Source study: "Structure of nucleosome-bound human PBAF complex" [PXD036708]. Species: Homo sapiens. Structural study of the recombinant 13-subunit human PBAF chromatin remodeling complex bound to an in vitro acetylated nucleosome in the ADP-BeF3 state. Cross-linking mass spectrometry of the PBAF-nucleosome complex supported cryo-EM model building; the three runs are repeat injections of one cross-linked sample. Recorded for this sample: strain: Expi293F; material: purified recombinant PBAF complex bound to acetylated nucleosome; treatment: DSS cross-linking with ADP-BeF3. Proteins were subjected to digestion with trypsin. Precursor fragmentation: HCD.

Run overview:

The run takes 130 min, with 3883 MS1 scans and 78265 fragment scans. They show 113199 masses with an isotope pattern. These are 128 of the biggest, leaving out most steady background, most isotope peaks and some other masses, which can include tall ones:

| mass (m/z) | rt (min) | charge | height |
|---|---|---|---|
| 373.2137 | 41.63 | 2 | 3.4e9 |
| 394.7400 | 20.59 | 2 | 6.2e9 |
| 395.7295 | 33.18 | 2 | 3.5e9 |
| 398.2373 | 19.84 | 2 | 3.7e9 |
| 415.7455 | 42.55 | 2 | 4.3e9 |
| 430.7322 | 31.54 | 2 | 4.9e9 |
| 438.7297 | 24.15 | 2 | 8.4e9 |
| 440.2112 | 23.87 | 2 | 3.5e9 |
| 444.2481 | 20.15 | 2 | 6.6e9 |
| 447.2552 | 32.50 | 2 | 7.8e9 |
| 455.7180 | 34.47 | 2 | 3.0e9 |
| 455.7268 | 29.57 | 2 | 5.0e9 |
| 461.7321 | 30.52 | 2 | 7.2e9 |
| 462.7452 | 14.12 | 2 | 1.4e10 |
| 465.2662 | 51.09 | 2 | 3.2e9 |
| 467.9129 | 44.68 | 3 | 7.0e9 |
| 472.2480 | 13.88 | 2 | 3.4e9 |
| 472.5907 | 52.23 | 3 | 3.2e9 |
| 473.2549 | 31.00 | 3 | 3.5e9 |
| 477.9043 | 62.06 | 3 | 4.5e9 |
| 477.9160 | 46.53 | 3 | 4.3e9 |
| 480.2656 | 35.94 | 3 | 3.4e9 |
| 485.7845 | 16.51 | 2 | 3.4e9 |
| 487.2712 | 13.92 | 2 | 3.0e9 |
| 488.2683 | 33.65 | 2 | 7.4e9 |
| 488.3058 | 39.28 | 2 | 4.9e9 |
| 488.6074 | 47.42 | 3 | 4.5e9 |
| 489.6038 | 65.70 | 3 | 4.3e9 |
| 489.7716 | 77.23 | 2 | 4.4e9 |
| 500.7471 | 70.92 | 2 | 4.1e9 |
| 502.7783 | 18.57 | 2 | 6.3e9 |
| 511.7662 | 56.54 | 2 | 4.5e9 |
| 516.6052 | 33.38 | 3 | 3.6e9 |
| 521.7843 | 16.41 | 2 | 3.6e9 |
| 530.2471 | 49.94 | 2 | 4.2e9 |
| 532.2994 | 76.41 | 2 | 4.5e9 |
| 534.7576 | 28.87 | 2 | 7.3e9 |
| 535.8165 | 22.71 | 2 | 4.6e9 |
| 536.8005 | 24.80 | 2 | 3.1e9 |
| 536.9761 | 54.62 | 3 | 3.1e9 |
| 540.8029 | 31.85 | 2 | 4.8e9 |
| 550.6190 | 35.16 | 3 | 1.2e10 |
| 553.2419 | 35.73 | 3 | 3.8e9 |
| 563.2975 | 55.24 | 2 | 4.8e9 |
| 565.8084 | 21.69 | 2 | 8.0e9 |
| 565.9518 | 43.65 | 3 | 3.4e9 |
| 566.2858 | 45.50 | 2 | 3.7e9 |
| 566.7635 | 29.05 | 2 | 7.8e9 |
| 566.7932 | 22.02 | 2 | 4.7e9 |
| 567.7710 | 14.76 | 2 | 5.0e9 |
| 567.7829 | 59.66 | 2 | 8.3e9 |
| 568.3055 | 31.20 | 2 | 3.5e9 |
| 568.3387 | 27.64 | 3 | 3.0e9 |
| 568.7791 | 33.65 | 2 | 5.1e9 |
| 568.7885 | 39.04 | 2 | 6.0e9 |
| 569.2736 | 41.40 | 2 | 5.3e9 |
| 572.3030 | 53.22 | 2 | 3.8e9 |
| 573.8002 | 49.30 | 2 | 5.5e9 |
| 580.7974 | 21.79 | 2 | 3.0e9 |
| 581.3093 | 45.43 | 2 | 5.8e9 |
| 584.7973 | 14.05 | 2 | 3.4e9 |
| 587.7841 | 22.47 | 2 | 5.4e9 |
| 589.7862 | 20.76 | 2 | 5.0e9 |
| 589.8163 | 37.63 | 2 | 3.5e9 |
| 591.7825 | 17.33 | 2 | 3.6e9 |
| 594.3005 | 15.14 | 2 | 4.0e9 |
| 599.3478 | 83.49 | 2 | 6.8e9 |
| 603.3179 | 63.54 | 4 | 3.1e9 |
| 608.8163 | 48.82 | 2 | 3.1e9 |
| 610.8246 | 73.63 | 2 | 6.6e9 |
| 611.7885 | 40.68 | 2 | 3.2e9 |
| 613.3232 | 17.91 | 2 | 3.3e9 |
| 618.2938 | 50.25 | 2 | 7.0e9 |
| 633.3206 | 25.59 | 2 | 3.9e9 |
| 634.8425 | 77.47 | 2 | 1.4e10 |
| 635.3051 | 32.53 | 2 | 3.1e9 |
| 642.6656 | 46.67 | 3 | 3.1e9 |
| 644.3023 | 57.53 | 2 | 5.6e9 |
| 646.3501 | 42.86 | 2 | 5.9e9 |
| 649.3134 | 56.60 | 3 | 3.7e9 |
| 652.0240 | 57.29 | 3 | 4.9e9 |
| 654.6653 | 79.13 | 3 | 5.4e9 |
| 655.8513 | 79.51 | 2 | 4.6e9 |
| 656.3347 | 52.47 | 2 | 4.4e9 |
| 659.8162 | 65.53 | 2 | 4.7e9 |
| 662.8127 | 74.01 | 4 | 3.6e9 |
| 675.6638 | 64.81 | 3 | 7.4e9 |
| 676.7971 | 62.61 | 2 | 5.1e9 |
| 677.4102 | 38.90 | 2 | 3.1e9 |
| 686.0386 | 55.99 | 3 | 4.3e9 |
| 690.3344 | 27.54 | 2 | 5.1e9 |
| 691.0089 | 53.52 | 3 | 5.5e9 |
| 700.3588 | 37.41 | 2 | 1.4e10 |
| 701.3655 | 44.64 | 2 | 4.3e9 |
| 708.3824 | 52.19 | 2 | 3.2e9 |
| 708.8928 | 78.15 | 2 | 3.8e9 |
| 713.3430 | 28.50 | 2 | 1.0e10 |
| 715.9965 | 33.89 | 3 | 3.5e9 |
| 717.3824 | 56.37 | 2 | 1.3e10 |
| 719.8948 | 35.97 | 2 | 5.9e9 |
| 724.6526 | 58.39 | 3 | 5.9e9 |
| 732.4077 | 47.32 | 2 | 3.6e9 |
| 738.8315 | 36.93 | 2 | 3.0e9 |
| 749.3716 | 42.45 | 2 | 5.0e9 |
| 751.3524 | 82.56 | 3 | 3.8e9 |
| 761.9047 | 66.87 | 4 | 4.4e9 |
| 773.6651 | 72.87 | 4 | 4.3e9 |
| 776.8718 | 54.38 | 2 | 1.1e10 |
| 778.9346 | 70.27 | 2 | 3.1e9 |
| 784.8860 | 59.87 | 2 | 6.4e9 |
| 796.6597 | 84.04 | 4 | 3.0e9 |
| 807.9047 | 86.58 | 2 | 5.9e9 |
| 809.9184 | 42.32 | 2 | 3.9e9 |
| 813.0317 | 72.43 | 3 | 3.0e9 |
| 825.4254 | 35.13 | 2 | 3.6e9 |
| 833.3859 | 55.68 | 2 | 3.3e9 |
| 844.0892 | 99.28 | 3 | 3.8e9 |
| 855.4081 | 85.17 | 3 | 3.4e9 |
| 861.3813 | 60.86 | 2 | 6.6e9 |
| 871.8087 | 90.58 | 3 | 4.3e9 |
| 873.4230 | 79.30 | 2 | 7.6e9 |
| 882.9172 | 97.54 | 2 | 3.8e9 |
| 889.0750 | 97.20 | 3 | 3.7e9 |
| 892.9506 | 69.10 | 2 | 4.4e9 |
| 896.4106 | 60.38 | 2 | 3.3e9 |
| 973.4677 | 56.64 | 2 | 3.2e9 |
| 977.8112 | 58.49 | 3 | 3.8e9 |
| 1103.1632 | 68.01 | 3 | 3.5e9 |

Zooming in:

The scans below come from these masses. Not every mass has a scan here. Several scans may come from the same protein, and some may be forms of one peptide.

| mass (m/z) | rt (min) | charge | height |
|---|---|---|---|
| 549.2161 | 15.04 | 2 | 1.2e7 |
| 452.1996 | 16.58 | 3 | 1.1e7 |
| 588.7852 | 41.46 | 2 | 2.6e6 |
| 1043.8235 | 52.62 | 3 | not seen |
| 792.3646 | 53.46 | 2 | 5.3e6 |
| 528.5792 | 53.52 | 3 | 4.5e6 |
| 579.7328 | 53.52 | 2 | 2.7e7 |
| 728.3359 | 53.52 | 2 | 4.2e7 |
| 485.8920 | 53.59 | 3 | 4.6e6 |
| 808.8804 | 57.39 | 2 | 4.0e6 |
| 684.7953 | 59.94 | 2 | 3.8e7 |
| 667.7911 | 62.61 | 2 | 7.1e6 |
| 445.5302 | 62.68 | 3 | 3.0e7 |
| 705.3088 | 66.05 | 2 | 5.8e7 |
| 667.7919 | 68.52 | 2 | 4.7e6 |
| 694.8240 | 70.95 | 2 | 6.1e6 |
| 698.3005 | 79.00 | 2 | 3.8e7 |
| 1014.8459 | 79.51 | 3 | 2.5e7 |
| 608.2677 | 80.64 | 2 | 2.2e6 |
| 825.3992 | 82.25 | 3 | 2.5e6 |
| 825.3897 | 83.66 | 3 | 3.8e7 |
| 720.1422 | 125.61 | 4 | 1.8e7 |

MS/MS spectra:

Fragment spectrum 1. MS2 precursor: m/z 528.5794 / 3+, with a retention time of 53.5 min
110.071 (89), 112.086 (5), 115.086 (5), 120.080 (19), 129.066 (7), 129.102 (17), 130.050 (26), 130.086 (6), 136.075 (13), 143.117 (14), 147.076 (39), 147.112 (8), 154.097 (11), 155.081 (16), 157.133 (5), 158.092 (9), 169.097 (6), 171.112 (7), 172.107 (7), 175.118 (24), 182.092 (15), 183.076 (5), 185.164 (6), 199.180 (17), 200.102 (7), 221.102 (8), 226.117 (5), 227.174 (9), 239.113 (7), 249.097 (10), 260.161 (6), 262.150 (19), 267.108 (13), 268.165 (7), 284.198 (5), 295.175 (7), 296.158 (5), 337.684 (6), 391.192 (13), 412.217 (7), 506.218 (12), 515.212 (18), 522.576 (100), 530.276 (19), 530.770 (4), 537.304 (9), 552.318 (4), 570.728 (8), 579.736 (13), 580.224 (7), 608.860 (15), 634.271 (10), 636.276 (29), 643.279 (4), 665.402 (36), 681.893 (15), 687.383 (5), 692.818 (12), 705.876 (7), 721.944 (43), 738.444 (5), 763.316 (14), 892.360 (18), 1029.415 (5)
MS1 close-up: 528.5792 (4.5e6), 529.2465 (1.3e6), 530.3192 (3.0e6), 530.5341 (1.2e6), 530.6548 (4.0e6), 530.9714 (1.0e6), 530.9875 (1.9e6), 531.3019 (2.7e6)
Best match: QAILEHEEQDESR
Conf.: 99%
Other possibilities: nothing close
Fragment matches: 110.071 is imm. H, 112.086 is imm. R-NH3, 158.092 is y1-NH3, 172.107 is a2, 175.118 is y1, 182.092 is b2-H2O, 183.076 is b2-NH3, 199.180 is internal IL-CO, 200.102 is b2, 227.174 is internal IL, 239.113 is internal EH-CO, 249.097 is internal EH-H2O, 262.150 is y2, 267.108 is internal EH, 295.175 is b3-H2O, 296.158 is b3-NH3, 337.684 is b6-H2O++, 391.192 is y3, 506.218 is y4, 515.212 is y8++, 522.576 is precursor-H2O+++, 537.304 is b5-H2O, 570.728 is y9-H2O++, 579.736 is y9++, 634.271 is y5, 636.276 is y10++, 692.818 is y11++, 763.316 is y6, 892.360 is y7, 1029.415 is y8

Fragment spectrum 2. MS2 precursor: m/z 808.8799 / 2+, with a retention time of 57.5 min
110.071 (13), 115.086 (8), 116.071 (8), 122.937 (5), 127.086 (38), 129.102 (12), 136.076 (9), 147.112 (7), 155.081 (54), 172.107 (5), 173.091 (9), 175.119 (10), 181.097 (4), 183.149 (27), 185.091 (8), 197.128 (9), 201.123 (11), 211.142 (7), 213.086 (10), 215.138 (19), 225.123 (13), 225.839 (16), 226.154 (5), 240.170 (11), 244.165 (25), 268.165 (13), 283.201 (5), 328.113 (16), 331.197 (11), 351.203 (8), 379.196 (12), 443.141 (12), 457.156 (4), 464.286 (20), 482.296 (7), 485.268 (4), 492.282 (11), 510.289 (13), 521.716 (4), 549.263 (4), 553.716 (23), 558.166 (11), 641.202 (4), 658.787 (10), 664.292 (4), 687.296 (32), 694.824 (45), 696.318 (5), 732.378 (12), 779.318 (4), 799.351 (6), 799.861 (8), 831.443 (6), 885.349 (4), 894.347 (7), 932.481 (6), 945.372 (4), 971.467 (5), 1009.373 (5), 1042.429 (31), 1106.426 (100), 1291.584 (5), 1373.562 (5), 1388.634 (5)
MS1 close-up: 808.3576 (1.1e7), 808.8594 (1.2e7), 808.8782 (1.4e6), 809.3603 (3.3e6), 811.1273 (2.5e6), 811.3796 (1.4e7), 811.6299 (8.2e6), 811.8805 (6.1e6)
Best match: EVPDDETVNQMIAR
Conf.: 85%
Other possibilities: nothing close
Fragment matches: 175.119 is y1, 201.123 is a2, 694.824 is y12++, 732.378 is y6, 799.861 is precursor-H2O++, 831.443 is y7, 932.481 is y8, 1291.584 is y11, 1388.634 is y12

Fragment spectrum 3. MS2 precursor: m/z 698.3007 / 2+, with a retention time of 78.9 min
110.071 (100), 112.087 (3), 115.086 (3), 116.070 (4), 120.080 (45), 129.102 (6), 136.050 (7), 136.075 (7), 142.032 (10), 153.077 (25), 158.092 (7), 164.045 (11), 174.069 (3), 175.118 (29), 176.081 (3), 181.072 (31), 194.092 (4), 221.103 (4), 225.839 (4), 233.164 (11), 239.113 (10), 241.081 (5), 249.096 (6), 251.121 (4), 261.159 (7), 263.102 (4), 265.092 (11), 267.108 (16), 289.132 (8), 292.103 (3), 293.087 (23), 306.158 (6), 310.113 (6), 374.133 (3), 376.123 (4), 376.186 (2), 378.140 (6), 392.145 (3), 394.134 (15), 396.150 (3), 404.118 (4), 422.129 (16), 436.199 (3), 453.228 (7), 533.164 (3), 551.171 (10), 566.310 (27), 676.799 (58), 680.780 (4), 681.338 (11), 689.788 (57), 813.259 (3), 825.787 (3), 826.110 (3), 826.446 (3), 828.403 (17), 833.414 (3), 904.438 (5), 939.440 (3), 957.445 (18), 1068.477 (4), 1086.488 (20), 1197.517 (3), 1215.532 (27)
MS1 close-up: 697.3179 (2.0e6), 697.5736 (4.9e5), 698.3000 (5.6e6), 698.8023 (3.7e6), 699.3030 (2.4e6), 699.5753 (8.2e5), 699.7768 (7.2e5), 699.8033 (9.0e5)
Best match: [+43.0058]-HEEEFDLFMR
Conf.: 90%
Other possibilities: nothing close
Fragment matches: 110.071 is imm. H, 112.087 is imm. R-NH3, 120.080 is imm. F, 153.077 is a1, 158.092 is y1-NH3, 175.118 is y1, 181.072 is b1, 233.164 is internal LF-CO, 261.159 is internal LF, 263.102 is internal FD, 289.132 is y2-NH3, 292.103 is b2-H2O, 306.158 is y2, 310.113 is b2, 374.133 is internal EFD-H2O, 376.186 is internal FDL, 392.145 is internal EFD, 436.199 is y3-NH3, 453.228 is y3, 566.310 is y4, 681.338 is y5, 689.788 is precursor-NH3++, 828.403 is y6, 939.440 is y7-H2O, 957.445 is y7, 1068.477 is y8-H2O, 1086.488 is y8, 1197.517 is y9-H2O, 1215.532 is y9

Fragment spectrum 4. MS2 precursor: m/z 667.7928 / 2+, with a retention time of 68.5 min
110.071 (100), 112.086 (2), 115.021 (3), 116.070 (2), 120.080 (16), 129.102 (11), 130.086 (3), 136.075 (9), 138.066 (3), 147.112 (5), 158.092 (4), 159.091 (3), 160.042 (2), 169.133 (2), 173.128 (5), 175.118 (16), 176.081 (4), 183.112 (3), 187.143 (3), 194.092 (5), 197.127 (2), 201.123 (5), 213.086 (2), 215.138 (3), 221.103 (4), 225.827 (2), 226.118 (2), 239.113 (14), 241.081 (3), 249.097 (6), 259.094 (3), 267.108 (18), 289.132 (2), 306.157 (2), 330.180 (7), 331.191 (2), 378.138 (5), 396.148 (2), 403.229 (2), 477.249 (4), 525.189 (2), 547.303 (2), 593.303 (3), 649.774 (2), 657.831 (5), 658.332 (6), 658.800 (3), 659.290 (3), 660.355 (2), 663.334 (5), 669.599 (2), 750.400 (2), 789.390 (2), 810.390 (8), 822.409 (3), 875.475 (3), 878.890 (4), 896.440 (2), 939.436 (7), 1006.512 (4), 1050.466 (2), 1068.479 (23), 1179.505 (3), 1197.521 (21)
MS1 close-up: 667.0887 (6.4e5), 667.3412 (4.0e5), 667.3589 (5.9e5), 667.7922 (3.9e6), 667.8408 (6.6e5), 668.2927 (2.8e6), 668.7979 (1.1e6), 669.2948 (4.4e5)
Best match: HEEEFD[-18.0106]LFMR
Conf.: 85%
Other possibilities: nothing close
Fragment matches: 110.071 is imm. H, 112.086 is imm. R-NH3, 120.080 is imm. F, 158.092 is y1-NH3, 175.118 is y1, 239.113 is a2, 241.081 is internal EE-H2O, 249.097 is b2-H2O, 259.094 is internal EE, 267.108 is b2, 289.132 is y2-NH3, 306.157 is y2, 378.138 is b3-H2O, 396.148 is b3, 525.189 is b4, 658.800 is precursor-H2O++, 659.290 is precursor-NH3++, 663.334 is y5, 810.390 is y6, 939.436 is y7, 1050.466 is y8-H2O, 1068.479 is y8, 1179.505 is y9-H2O, 1197.521 is y9

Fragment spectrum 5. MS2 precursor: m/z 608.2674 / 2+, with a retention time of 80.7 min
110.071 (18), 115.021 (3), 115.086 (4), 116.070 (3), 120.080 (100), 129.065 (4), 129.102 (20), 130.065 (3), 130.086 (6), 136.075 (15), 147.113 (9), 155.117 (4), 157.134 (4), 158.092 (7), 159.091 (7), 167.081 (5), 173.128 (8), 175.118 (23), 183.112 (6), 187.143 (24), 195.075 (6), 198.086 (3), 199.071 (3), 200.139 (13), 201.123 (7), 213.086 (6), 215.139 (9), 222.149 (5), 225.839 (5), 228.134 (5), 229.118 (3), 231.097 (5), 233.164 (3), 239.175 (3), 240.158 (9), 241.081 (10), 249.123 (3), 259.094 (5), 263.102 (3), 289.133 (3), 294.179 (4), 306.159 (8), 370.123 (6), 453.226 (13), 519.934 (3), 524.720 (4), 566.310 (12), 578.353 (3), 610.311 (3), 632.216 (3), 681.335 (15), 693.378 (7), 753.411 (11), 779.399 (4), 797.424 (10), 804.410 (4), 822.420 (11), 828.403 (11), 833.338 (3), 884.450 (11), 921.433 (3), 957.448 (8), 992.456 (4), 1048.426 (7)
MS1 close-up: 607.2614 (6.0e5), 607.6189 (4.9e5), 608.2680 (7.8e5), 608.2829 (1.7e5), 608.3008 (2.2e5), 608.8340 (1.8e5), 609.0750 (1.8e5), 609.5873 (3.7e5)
Relative to scan 3, this peptide measures about 180.07 Da lighter. Recurring here: scan 3's y1, y2, y3, y4, y5, y6 and y7.
Best match: EEEFDLFMR
Conf.: 99%
Other possibilities: nothing close
Fragment matches: 120.080 is imm. F, 158.092 is y1-NH3, 175.118 is y1, 201.123 is internal DL-CO, 229.118 is internal DL, 231.097 is a2, 241.081 is b2-H2O, 259.094 is b2, 263.102 is internal FD, 289.133 is y2-NH3, 306.159 is y2, 370.123 is b3-H2O, 453.226 is y3, 566.310 is y4, 632.216 is b5-H2O, 681.335 is y5, 828.403 is y6, 957.448 is y7

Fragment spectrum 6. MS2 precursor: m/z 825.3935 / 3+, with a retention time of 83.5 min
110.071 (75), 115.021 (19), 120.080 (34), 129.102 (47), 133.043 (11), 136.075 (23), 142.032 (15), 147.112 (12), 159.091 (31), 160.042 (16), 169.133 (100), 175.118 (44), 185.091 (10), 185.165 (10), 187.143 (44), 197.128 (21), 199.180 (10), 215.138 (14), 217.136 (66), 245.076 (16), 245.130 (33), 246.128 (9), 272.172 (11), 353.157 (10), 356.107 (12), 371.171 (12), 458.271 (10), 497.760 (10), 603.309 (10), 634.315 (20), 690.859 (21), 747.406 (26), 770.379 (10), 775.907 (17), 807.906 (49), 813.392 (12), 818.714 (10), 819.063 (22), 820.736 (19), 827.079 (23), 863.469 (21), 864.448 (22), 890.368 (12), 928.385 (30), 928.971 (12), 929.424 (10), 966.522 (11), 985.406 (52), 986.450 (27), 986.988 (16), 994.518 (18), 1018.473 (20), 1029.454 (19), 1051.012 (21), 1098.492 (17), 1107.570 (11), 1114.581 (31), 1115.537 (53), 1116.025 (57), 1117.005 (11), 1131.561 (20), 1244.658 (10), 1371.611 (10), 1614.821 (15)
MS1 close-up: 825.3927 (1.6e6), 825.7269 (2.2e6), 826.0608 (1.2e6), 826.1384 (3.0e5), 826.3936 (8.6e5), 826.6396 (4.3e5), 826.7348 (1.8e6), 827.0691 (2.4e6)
Best match: LMEEDELPSWIIKDD[+57.0215]AEVER
Conf.: 30%
Other possibilities: LMEEDELPSWIIKD[+57.0215]DAEVER 30%; LMEEDELPSWIIK[+57.0215]DDAEVER 15%
Fragment matches (first sequence): 159.091 is imm. W, 175.118 is y1, 217.136 is a2, 245.130 is b2, 353.157 is internal PSW-H2O, 371.171 is internal PSW, 603.309 is y5, 807.906 is y13++, 864.448 is y14++, 890.368 is y7, 928.971 is y15++, 1018.473 is y8, 1051.012 is y17++, 1115.537 is y18++, 1131.561 is y9, 1244.658 is y10, 1614.821 is y13

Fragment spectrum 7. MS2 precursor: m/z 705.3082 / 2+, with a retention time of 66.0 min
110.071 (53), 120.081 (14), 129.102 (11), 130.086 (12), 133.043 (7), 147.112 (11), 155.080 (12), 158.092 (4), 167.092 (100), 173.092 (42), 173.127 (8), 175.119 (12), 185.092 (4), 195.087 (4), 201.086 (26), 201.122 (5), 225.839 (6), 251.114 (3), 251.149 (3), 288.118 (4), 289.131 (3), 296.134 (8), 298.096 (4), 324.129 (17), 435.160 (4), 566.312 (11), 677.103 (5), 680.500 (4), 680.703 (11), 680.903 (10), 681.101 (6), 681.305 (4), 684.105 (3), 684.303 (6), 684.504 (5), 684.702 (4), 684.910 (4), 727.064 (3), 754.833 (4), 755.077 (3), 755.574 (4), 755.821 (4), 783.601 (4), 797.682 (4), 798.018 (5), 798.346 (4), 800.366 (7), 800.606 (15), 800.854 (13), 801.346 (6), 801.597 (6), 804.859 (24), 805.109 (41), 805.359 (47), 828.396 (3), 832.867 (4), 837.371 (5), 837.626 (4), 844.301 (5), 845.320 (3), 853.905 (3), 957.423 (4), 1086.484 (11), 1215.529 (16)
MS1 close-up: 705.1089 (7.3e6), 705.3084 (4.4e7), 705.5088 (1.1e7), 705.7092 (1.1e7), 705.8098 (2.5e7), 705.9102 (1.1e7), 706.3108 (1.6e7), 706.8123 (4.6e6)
Best match: H[+57.0215]EEEFDLFMR
Conf.: 45%
Other possibilities: [+57.0215]-HEEEFDLFMR 45%
Fragment matches (first sequence): 110.071 is imm. H, 120.081 is imm. F, 158.092 is y1-NH3, 167.092 is a1, 175.119 is y1, 289.131 is y2-NH3, 296.134 is a2, 324.129 is b2, 435.160 is b3-H2O, 566.312 is y4, 828.396 is y6, 844.301 is b6, 1086.484 is y8, 1215.529 is y9

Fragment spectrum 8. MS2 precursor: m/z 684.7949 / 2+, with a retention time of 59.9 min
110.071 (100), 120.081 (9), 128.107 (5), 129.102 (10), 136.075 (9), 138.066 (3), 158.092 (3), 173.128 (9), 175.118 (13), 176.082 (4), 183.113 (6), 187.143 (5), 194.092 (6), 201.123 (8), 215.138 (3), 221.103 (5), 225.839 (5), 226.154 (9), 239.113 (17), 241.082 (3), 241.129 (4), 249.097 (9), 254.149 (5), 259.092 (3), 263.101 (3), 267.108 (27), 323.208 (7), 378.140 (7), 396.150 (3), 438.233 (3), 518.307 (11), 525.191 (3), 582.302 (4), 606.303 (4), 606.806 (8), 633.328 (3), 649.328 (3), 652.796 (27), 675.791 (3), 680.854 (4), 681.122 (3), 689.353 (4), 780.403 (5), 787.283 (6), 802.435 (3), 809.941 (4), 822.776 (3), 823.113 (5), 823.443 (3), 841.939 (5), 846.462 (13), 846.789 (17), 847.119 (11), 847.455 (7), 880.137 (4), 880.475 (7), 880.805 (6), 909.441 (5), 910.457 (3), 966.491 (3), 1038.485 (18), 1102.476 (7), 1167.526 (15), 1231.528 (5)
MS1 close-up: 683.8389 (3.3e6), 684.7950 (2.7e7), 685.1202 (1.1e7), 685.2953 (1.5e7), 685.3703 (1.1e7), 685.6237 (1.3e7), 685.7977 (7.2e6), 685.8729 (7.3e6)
Against scan 4, the neutral mass is about 34.00 Da heavier. Recurring here: that scan's b2, b3, b4 and y1. Shifted by that mass: that scan's y8 to 1102.476, y9 to 1231.528.
Best match: HEEEFDLFM[+15.9949]R
Conf.: 99%
Other possibilities: nothing close
Fragment matches: 110.071 is imm. H, 120.081 is imm. F, 158.092 is y1-NH3, 175.118 is y1, 239.113 is a2, 241.082 is internal EE-H2O, 249.097 is b2-H2O, 259.092 is internal EE, 263.101 is internal FD, 267.108 is b2, 378.140 is b3-H2O, 396.150 is b3, 518.307 is y4-CH4SO, 525.191 is b4, 582.302 is y4, 633.328 is y5-CH4SO, 652.796 is precursor-CH4SO++, 675.791 is precursor-H2O++, 780.403 is y6-CH4SO, 787.283 is b6, 909.441 is y7-CH4SO, 1038.485 is y8-CH4SO, 1102.476 is y8, 1167.526 is y9-CH4SO, 1231.528 is y9

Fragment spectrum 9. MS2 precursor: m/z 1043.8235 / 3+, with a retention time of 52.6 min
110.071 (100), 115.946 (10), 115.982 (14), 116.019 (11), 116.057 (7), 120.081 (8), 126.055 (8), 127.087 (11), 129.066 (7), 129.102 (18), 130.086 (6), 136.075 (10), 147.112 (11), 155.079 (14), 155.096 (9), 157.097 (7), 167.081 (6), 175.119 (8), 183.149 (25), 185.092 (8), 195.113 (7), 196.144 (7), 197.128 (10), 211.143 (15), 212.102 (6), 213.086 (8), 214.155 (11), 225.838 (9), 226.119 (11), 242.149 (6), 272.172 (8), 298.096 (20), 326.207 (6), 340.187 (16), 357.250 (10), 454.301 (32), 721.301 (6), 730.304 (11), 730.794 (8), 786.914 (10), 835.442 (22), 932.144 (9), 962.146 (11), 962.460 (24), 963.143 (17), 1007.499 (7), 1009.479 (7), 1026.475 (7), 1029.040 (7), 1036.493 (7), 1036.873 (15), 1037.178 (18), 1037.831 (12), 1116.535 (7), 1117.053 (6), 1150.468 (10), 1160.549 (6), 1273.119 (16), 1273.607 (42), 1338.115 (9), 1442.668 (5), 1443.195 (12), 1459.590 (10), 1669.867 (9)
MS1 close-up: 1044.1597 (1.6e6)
Best match: HC[+57.0215]STGSGSASFAHTAPPPAGVNPDLEEPPLK at M+1
Conf.: 60%
Other possibilities: nothing close
Fragment matches: 110.071 is imm. H, 120.081 is imm. F, 129.102 is y1-H2O, 130.086 is y1-NH3, 147.112 is y1, 226.119 is internal PAG, 298.096 is b2, 357.250 is y3, 454.301 is y4, 721.301 is b15-H2O++, 730.304 is b15++, 786.914 is y15++, 835.442 is y16++, 1037.831 is precursor-NH3+++, 1150.468 is b12, 1459.590 is b15, 1669.867 is y16

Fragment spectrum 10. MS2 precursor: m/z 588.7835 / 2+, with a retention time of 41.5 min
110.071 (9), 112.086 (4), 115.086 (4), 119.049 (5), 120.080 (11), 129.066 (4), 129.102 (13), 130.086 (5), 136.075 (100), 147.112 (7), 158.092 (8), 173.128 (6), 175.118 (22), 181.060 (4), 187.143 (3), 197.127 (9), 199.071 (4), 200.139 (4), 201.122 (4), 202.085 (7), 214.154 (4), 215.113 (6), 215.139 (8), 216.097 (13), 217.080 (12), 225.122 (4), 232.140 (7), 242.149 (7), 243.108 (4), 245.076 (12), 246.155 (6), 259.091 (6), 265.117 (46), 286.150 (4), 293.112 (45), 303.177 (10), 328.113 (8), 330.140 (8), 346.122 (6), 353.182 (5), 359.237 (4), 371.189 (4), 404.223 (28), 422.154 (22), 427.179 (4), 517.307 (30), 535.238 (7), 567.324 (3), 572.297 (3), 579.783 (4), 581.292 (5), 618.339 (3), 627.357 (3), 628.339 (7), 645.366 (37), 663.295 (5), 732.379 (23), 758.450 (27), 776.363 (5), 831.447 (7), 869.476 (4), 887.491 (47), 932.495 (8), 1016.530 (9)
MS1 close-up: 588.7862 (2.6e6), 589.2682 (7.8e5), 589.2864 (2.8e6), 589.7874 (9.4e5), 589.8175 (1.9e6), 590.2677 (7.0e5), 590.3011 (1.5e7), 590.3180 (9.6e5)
Against scan 2, the neutral mass is about 440.19 Da lighter. Shared peaks include that scan's y1, y6, y7 and y8.
Best match: DETVNQMIAR
Conf.: 99%
Other possibilities: nothing close
Fragment matches: 112.086 is imm. R-NH3, 158.092 is y1-NH3, 175.118 is y1, 217.080 is a2, 245.076 is b2, 246.155 is y2, 328.113 is b3-H2O, 346.122 is b3, 359.237 is y3, 427.179 is b4-H2O, 579.783 is precursor-H2O++, 618.339 is y5, 732.379 is y6, 831.447 is y7, 932.495 is y8

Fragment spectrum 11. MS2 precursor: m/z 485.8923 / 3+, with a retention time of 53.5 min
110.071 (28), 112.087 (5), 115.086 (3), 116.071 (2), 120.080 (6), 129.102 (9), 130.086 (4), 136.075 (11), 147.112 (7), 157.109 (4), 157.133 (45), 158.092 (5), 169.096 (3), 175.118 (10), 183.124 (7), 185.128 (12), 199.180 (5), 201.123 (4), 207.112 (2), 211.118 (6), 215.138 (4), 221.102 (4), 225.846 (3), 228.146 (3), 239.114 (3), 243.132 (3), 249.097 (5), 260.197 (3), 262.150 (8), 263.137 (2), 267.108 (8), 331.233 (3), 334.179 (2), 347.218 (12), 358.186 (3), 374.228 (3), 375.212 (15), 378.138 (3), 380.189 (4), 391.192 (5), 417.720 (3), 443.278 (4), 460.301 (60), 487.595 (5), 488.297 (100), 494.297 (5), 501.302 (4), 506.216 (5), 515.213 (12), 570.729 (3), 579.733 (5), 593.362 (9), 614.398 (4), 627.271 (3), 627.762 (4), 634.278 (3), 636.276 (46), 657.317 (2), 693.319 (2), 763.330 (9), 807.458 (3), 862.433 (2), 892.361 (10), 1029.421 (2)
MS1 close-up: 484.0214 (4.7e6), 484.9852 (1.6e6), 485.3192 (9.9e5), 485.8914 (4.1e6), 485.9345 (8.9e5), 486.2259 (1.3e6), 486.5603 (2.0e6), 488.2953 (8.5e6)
Compared with scan 1, the neutral mass is about 128.06 Da lighter. Recurring here: scan 1's y3, y4, y5, y7, y8, y8++, y9++ and y10++.
Best match: AILEHEEQDESR
Conf.: 99%
Other possibilities: nothing close
Fragment matches: 110.071 is imm. H, 112.087 is imm. R-NH3, 157.109 is y1-H2O, 157.133 is a2, 158.092 is y1-NH3, 175.118 is y1, 185.128 is b2, 262.150 is y2, 380.189 is internal LEH, 391.192 is y3, 506.216 is y4, 515.213 is y8++, 570.729 is y9-H2O++, 579.733 is y9++, 627.271 is y10-H2O++, 627.762 is y10-NH3++, 634.278 is y5, 636.276 is y10++, 892.361 is y7, 1029.421 is y8

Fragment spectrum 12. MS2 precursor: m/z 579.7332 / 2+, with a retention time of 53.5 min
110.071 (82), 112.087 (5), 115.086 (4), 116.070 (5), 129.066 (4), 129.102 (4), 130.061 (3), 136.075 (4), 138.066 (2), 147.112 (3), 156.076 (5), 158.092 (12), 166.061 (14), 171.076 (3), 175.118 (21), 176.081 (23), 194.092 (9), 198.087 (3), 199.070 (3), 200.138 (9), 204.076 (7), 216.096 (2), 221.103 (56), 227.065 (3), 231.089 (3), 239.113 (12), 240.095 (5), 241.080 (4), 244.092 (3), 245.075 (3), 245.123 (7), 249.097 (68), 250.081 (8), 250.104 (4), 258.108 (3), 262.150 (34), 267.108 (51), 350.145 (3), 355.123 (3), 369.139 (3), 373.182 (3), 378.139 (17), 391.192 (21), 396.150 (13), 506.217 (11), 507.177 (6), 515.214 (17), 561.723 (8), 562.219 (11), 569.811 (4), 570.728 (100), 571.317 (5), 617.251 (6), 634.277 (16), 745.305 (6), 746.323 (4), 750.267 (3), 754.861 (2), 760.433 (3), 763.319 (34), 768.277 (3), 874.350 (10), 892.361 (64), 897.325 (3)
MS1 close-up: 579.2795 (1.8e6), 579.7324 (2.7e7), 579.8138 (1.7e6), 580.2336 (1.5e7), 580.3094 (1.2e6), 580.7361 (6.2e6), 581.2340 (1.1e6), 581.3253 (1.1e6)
Relative to scan 11, this peptide measures about 297.20 Da lighter. The peaks in common include that scan's y1, y2, y3, y4, y5, y7 and y8++.
Best match: EHEEQDESR
Conf.: 99%
Other possibilities: nothing close
Fragment matches: 110.071 is imm. H, 112.087 is imm. R-NH3, 158.092 is y1-NH3, 175.118 is y1, 216.096 is internal QD-CO, 227.065 is internal DE-H2O, 239.113 is a2, 240.095 is internal EQ-H2O, 244.092 is internal QD, 245.075 is internal DE, 245.123 is y2-NH3, 249.097 is b2-H2O, 258.108 is internal EQ, 262.150 is y2, 267.108 is b2, 373.182 is y3-H2O, 378.139 is b3-H2O, 391.192 is y3, 396.150 is b3, 506.217 is y4, 507.177 is b4-H2O, 515.214 is y8++, 570.728 is precursor-H2O++, 617.251 is y5-NH3, 634.277 is y5, 745.305 is y6-H2O, 750.267 is b6-H2O, 763.319 is y6, 768.277 is b6, 874.350 is y7-H2O, 892.361 is y7, 897.325 is b7

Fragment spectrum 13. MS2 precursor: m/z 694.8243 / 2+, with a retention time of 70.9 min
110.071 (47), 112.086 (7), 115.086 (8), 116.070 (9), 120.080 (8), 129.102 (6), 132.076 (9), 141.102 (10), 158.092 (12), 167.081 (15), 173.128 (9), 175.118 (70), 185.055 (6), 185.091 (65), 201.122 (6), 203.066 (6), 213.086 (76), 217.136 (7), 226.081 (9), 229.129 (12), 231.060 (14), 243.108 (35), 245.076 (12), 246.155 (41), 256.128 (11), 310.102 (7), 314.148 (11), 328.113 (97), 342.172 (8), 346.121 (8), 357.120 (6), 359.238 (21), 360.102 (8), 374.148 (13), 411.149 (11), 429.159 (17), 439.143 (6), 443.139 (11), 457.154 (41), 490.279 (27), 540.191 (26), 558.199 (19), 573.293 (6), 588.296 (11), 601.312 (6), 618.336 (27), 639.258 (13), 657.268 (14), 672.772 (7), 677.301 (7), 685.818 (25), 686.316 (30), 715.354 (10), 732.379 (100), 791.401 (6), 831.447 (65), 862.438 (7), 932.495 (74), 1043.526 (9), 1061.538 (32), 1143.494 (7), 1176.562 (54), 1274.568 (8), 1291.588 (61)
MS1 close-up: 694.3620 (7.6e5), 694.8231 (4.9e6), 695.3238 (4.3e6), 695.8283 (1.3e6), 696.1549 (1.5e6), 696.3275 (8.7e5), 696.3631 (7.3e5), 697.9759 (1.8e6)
Against scan 10, the neutral mass is about 212.08 Da heavier. Shared peaks include that scan's y1, y2, y3, y5, y6, y7 and y8. Shifted by that mass: that scan's b2 to 457.154 (b4 here), b3 to 558.199 (b5 here).
Best match: PDDETVNQMIAR
Conf.: 99%
Other possibilities: nothing close
Fragment matches: 112.086 is imm. R-NH3, 158.092 is y1-NH3, 173.128 is internal TV-CO, 175.118 is y1, 185.091 is a2, 201.122 is internal TV, 203.066 is internal DD-CO, 213.086 is b2, 229.129 is y2-NH3, 231.060 is internal DD, 243.108 is internal NQ, 245.076 is internal DE, 246.155 is y2, 310.102 is b3-H2O, 328.113 is b3, 346.121 is internal DET, 359.238 is y3, 360.102 is internal DDE, 374.148 is internal NQM, 429.159 is a4, 439.143 is b4-H2O, 457.154 is b4, 490.279 is y4, 540.191 is b5-H2O, 558.199 is b5, 601.312 is y5-NH3, 618.336 is y5, 639.258 is b6-H2O, 657.268 is b6, 685.818 is precursor-H2O++, 686.316 is precursor-NH3++, 715.354 is y6-NH3, 732.379 is y6, 831.447 is y7, 932.495 is y8, 1043.526 is y9-H2O, 1061.538 is y9, 1143.494 is b10, 1176.562 is y10, 1274.568 is y11-NH3, 1291.588 is y11

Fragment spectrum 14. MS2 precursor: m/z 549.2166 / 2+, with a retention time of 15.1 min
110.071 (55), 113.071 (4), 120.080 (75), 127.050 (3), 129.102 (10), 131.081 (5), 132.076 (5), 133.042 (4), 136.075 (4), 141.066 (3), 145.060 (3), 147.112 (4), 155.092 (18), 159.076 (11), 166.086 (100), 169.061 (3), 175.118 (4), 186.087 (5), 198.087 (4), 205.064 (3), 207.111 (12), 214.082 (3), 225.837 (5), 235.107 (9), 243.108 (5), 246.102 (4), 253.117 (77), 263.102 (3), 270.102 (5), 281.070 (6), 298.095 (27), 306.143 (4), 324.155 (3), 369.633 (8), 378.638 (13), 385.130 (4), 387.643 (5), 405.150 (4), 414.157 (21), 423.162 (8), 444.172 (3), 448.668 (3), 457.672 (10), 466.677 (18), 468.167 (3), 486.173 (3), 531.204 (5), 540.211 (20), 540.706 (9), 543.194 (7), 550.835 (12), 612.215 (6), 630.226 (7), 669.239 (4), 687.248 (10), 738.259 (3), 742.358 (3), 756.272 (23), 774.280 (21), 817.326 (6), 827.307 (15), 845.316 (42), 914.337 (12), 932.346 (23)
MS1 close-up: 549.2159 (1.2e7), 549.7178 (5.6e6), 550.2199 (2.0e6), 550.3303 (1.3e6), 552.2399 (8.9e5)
Best match: HC[+57.0215]STGSGSASF
Conf.: 99%
Other possibilities: nothing close
Fragment matches: 110.071 is imm. H, 120.080 is imm. F, 127.050 is internal GS-H2O, 131.081 is internal TG-CO, 133.042 is imm. C(cam), 141.066 is internal TG-H2O, 145.060 is internal GS, 159.076 is internal TG, 166.086 is y1, 235.107 is y2-H2O, 253.117 is y2, 270.102 is a2, 298.095 is b2, 306.143 is y3-H2O, 324.155 is y3, 378.638 is b8-H2O++, 385.130 is b3, 387.643 is b8++, 414.157 is b9-H2O++, 423.162 is b9++, 457.672 is b10-H2O++, 466.677 is b10++, 468.167 is b4-H2O, 486.173 is b4, 540.211 is precursor-H2O++, 540.706 is precursor-NH3++, 543.194 is b5, 612.215 is b6-H2O, 630.226 is b6, 669.239 is b7-H2O, 687.248 is b7, 756.272 is b8-H2O, 774.280 is b8, 817.326 is a9, 827.307 is b9-H2O, 845.316 is b9, 914.337 is b10-H2O, 932.346 is b10

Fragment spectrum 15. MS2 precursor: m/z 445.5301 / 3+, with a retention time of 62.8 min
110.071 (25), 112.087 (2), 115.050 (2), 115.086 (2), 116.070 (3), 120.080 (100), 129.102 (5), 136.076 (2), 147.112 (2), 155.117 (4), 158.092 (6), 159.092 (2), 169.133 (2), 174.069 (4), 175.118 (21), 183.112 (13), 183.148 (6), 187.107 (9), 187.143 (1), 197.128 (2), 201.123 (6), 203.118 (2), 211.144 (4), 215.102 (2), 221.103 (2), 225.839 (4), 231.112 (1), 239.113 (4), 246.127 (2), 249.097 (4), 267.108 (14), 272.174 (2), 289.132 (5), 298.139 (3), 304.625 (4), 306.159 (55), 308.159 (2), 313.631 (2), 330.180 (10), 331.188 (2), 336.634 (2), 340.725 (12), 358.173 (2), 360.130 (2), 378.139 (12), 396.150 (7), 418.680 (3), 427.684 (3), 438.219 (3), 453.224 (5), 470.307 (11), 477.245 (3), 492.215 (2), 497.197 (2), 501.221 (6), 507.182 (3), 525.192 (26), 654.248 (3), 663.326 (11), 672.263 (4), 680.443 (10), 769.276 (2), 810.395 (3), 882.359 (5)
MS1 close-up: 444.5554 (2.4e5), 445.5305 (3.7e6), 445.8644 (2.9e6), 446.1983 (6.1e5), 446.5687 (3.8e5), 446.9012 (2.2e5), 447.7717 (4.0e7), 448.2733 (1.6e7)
The same neutral mass as scan 4, at another charge, but 6 min earlier. Shared peaks include scan 4's b2, b3, b4, y1, y2, y5 and y6.
Best match: HEEEFD[-18.0106]LFMR
Conf.: 90%
Other possibilities: nothing close
Fragment matches: 110.071 is imm. H, 112.087 is imm. R-NH3, 120.080 is imm. F, 158.092 is y1-NH3, 175.118 is y1, 239.113 is a2, 249.097 is b2-H2O, 267.108 is b2, 289.132 is y2-NH3, 306.159 is y2, 336.634 is b5++, 358.173 is internal FD[-18.0106]L, 378.139 is b3-H2O, 396.150 is b3, 453.224 is y3, 497.197 is a4, 507.182 is b4-H2O, 525.192 is b4, 654.248 is b5-H2O, 663.326 is y5, 672.263 is b5, 769.276 is b6, 810.395 is y6, 882.359 is b7

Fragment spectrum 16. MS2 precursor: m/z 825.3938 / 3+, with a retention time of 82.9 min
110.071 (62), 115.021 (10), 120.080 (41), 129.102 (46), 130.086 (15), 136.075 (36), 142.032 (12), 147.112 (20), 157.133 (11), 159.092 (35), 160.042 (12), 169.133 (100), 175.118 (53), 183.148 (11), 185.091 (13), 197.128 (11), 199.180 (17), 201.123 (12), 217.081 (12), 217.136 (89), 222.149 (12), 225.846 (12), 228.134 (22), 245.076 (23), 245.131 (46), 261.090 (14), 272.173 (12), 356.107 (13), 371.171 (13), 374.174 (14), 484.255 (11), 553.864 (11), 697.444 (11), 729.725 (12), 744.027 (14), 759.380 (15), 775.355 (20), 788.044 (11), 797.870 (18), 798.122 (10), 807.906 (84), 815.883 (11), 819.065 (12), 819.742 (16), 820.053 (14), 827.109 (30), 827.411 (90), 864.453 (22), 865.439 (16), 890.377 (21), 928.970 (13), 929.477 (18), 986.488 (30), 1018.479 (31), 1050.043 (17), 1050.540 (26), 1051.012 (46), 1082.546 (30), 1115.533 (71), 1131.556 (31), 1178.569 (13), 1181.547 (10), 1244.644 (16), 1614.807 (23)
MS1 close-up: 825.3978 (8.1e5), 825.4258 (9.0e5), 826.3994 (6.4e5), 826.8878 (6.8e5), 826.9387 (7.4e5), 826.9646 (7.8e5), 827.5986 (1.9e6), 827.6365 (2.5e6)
Best match: LMEEDELPSWIIKDDAE[+57.0215]VER
Conf.: 30%
Other possibilities: LMEEDELPSWIIKDDAEVE[+57.0215]R 25%; LMEEDELPSWIIKDD[+57.0215]AEVER 20%
Fragment matches (first sequence): 159.092 is imm. W, 175.118 is y1, 185.091 is internal PS, 217.081 is internal ED-CO, 217.136 is a2, 245.076 is internal ED, 245.131 is b2, 261.090 is internal ME, 371.171 is internal PSW, 374.174 is b3, 484.255 is internal LPSW, 759.380 is y12++, 775.355 is y6, 807.906 is y13++, 864.453 is y14++, 890.377 is y7, 928.970 is y15++, 929.477 is y15++ 13C, 986.488 is y16++, 1018.479 is y8, 1051.012 is y17++, 1115.533 is y18++, 1131.556 is y9, 1244.644 is y10, 1614.807 is y13

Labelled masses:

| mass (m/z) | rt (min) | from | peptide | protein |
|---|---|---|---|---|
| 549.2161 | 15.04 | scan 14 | HC[+57.0215]STGSGSASF | SMARCA4 |
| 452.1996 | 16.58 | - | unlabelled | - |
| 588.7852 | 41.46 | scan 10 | DETVNQMIAR | SMARCA4 |
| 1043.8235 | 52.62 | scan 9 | HC[+57.0215]STGSGSASFAHTAPPPAGVNPDLEEPPLK at M+1 (uncertain) | SMARCA4, if the peptide is right |
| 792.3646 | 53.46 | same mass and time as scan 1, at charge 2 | QAILEHEEQDESR | SMARCA4 |
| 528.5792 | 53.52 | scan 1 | QAILEHEEQDESR | SMARCA4 |
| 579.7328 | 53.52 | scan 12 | EHEEQDESR | SMARCA4 |
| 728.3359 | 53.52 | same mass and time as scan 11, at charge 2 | AILEHEEQDESR | SMARCA4 |
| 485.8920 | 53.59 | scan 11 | AILEHEEQDESR | SMARCA4 |
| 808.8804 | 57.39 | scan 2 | EVPDDETVNQMIAR | SMARCA4 |
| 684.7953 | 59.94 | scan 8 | HEEEFDLFM[+15.9949]R | SMARCA4 |
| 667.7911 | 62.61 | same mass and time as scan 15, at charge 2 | HEEEFD[-18.0106]LFMR | SMARCA4 |
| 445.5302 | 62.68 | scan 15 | HEEEFD[-18.0106]LFMR | SMARCA4 |
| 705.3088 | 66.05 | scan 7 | H[+57.0215]EEEFDLFMR (site uncertain) | SMARCA4 |
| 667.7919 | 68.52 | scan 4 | HEEEFD[-18.0106]LFMR | SMARCA4 |
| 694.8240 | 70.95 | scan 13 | PDDETVNQMIAR | SMARCA4 |
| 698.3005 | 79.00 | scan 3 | [+43.0058]-HEEEFDLFMR | SMARCA4 |
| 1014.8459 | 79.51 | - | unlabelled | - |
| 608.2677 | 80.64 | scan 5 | EEEFDLFMR | SMARCA4 (or a close relative) |
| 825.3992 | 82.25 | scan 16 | LMEEDELPSWIIKDDAE[+57.0215]VER (only a guess) | SMARCA4 (or a close relative), if the peptide is right |
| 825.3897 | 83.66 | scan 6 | LMEEDELPSWIIKDD[+57.0215]AEVER (only a guess) | SMARCA4 (or a close relative), if the peptide is right |
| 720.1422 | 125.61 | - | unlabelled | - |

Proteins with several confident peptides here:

- Scans 1, 2, 3, 4, 5, 7, 8, 10, 11, 12, 13, 14 and 15: 9 peptides of SWI/SNF-related matrix-associated actin-dependent regulator of chromatin subfamily A member 4 (SMARCA4, P51532). These scans cover residues 1248-1271 and 1295-1318 of its 1647 residues. 1 of the peptides could also come from a close relative. Scans 6, 9 and 16 may belong here too.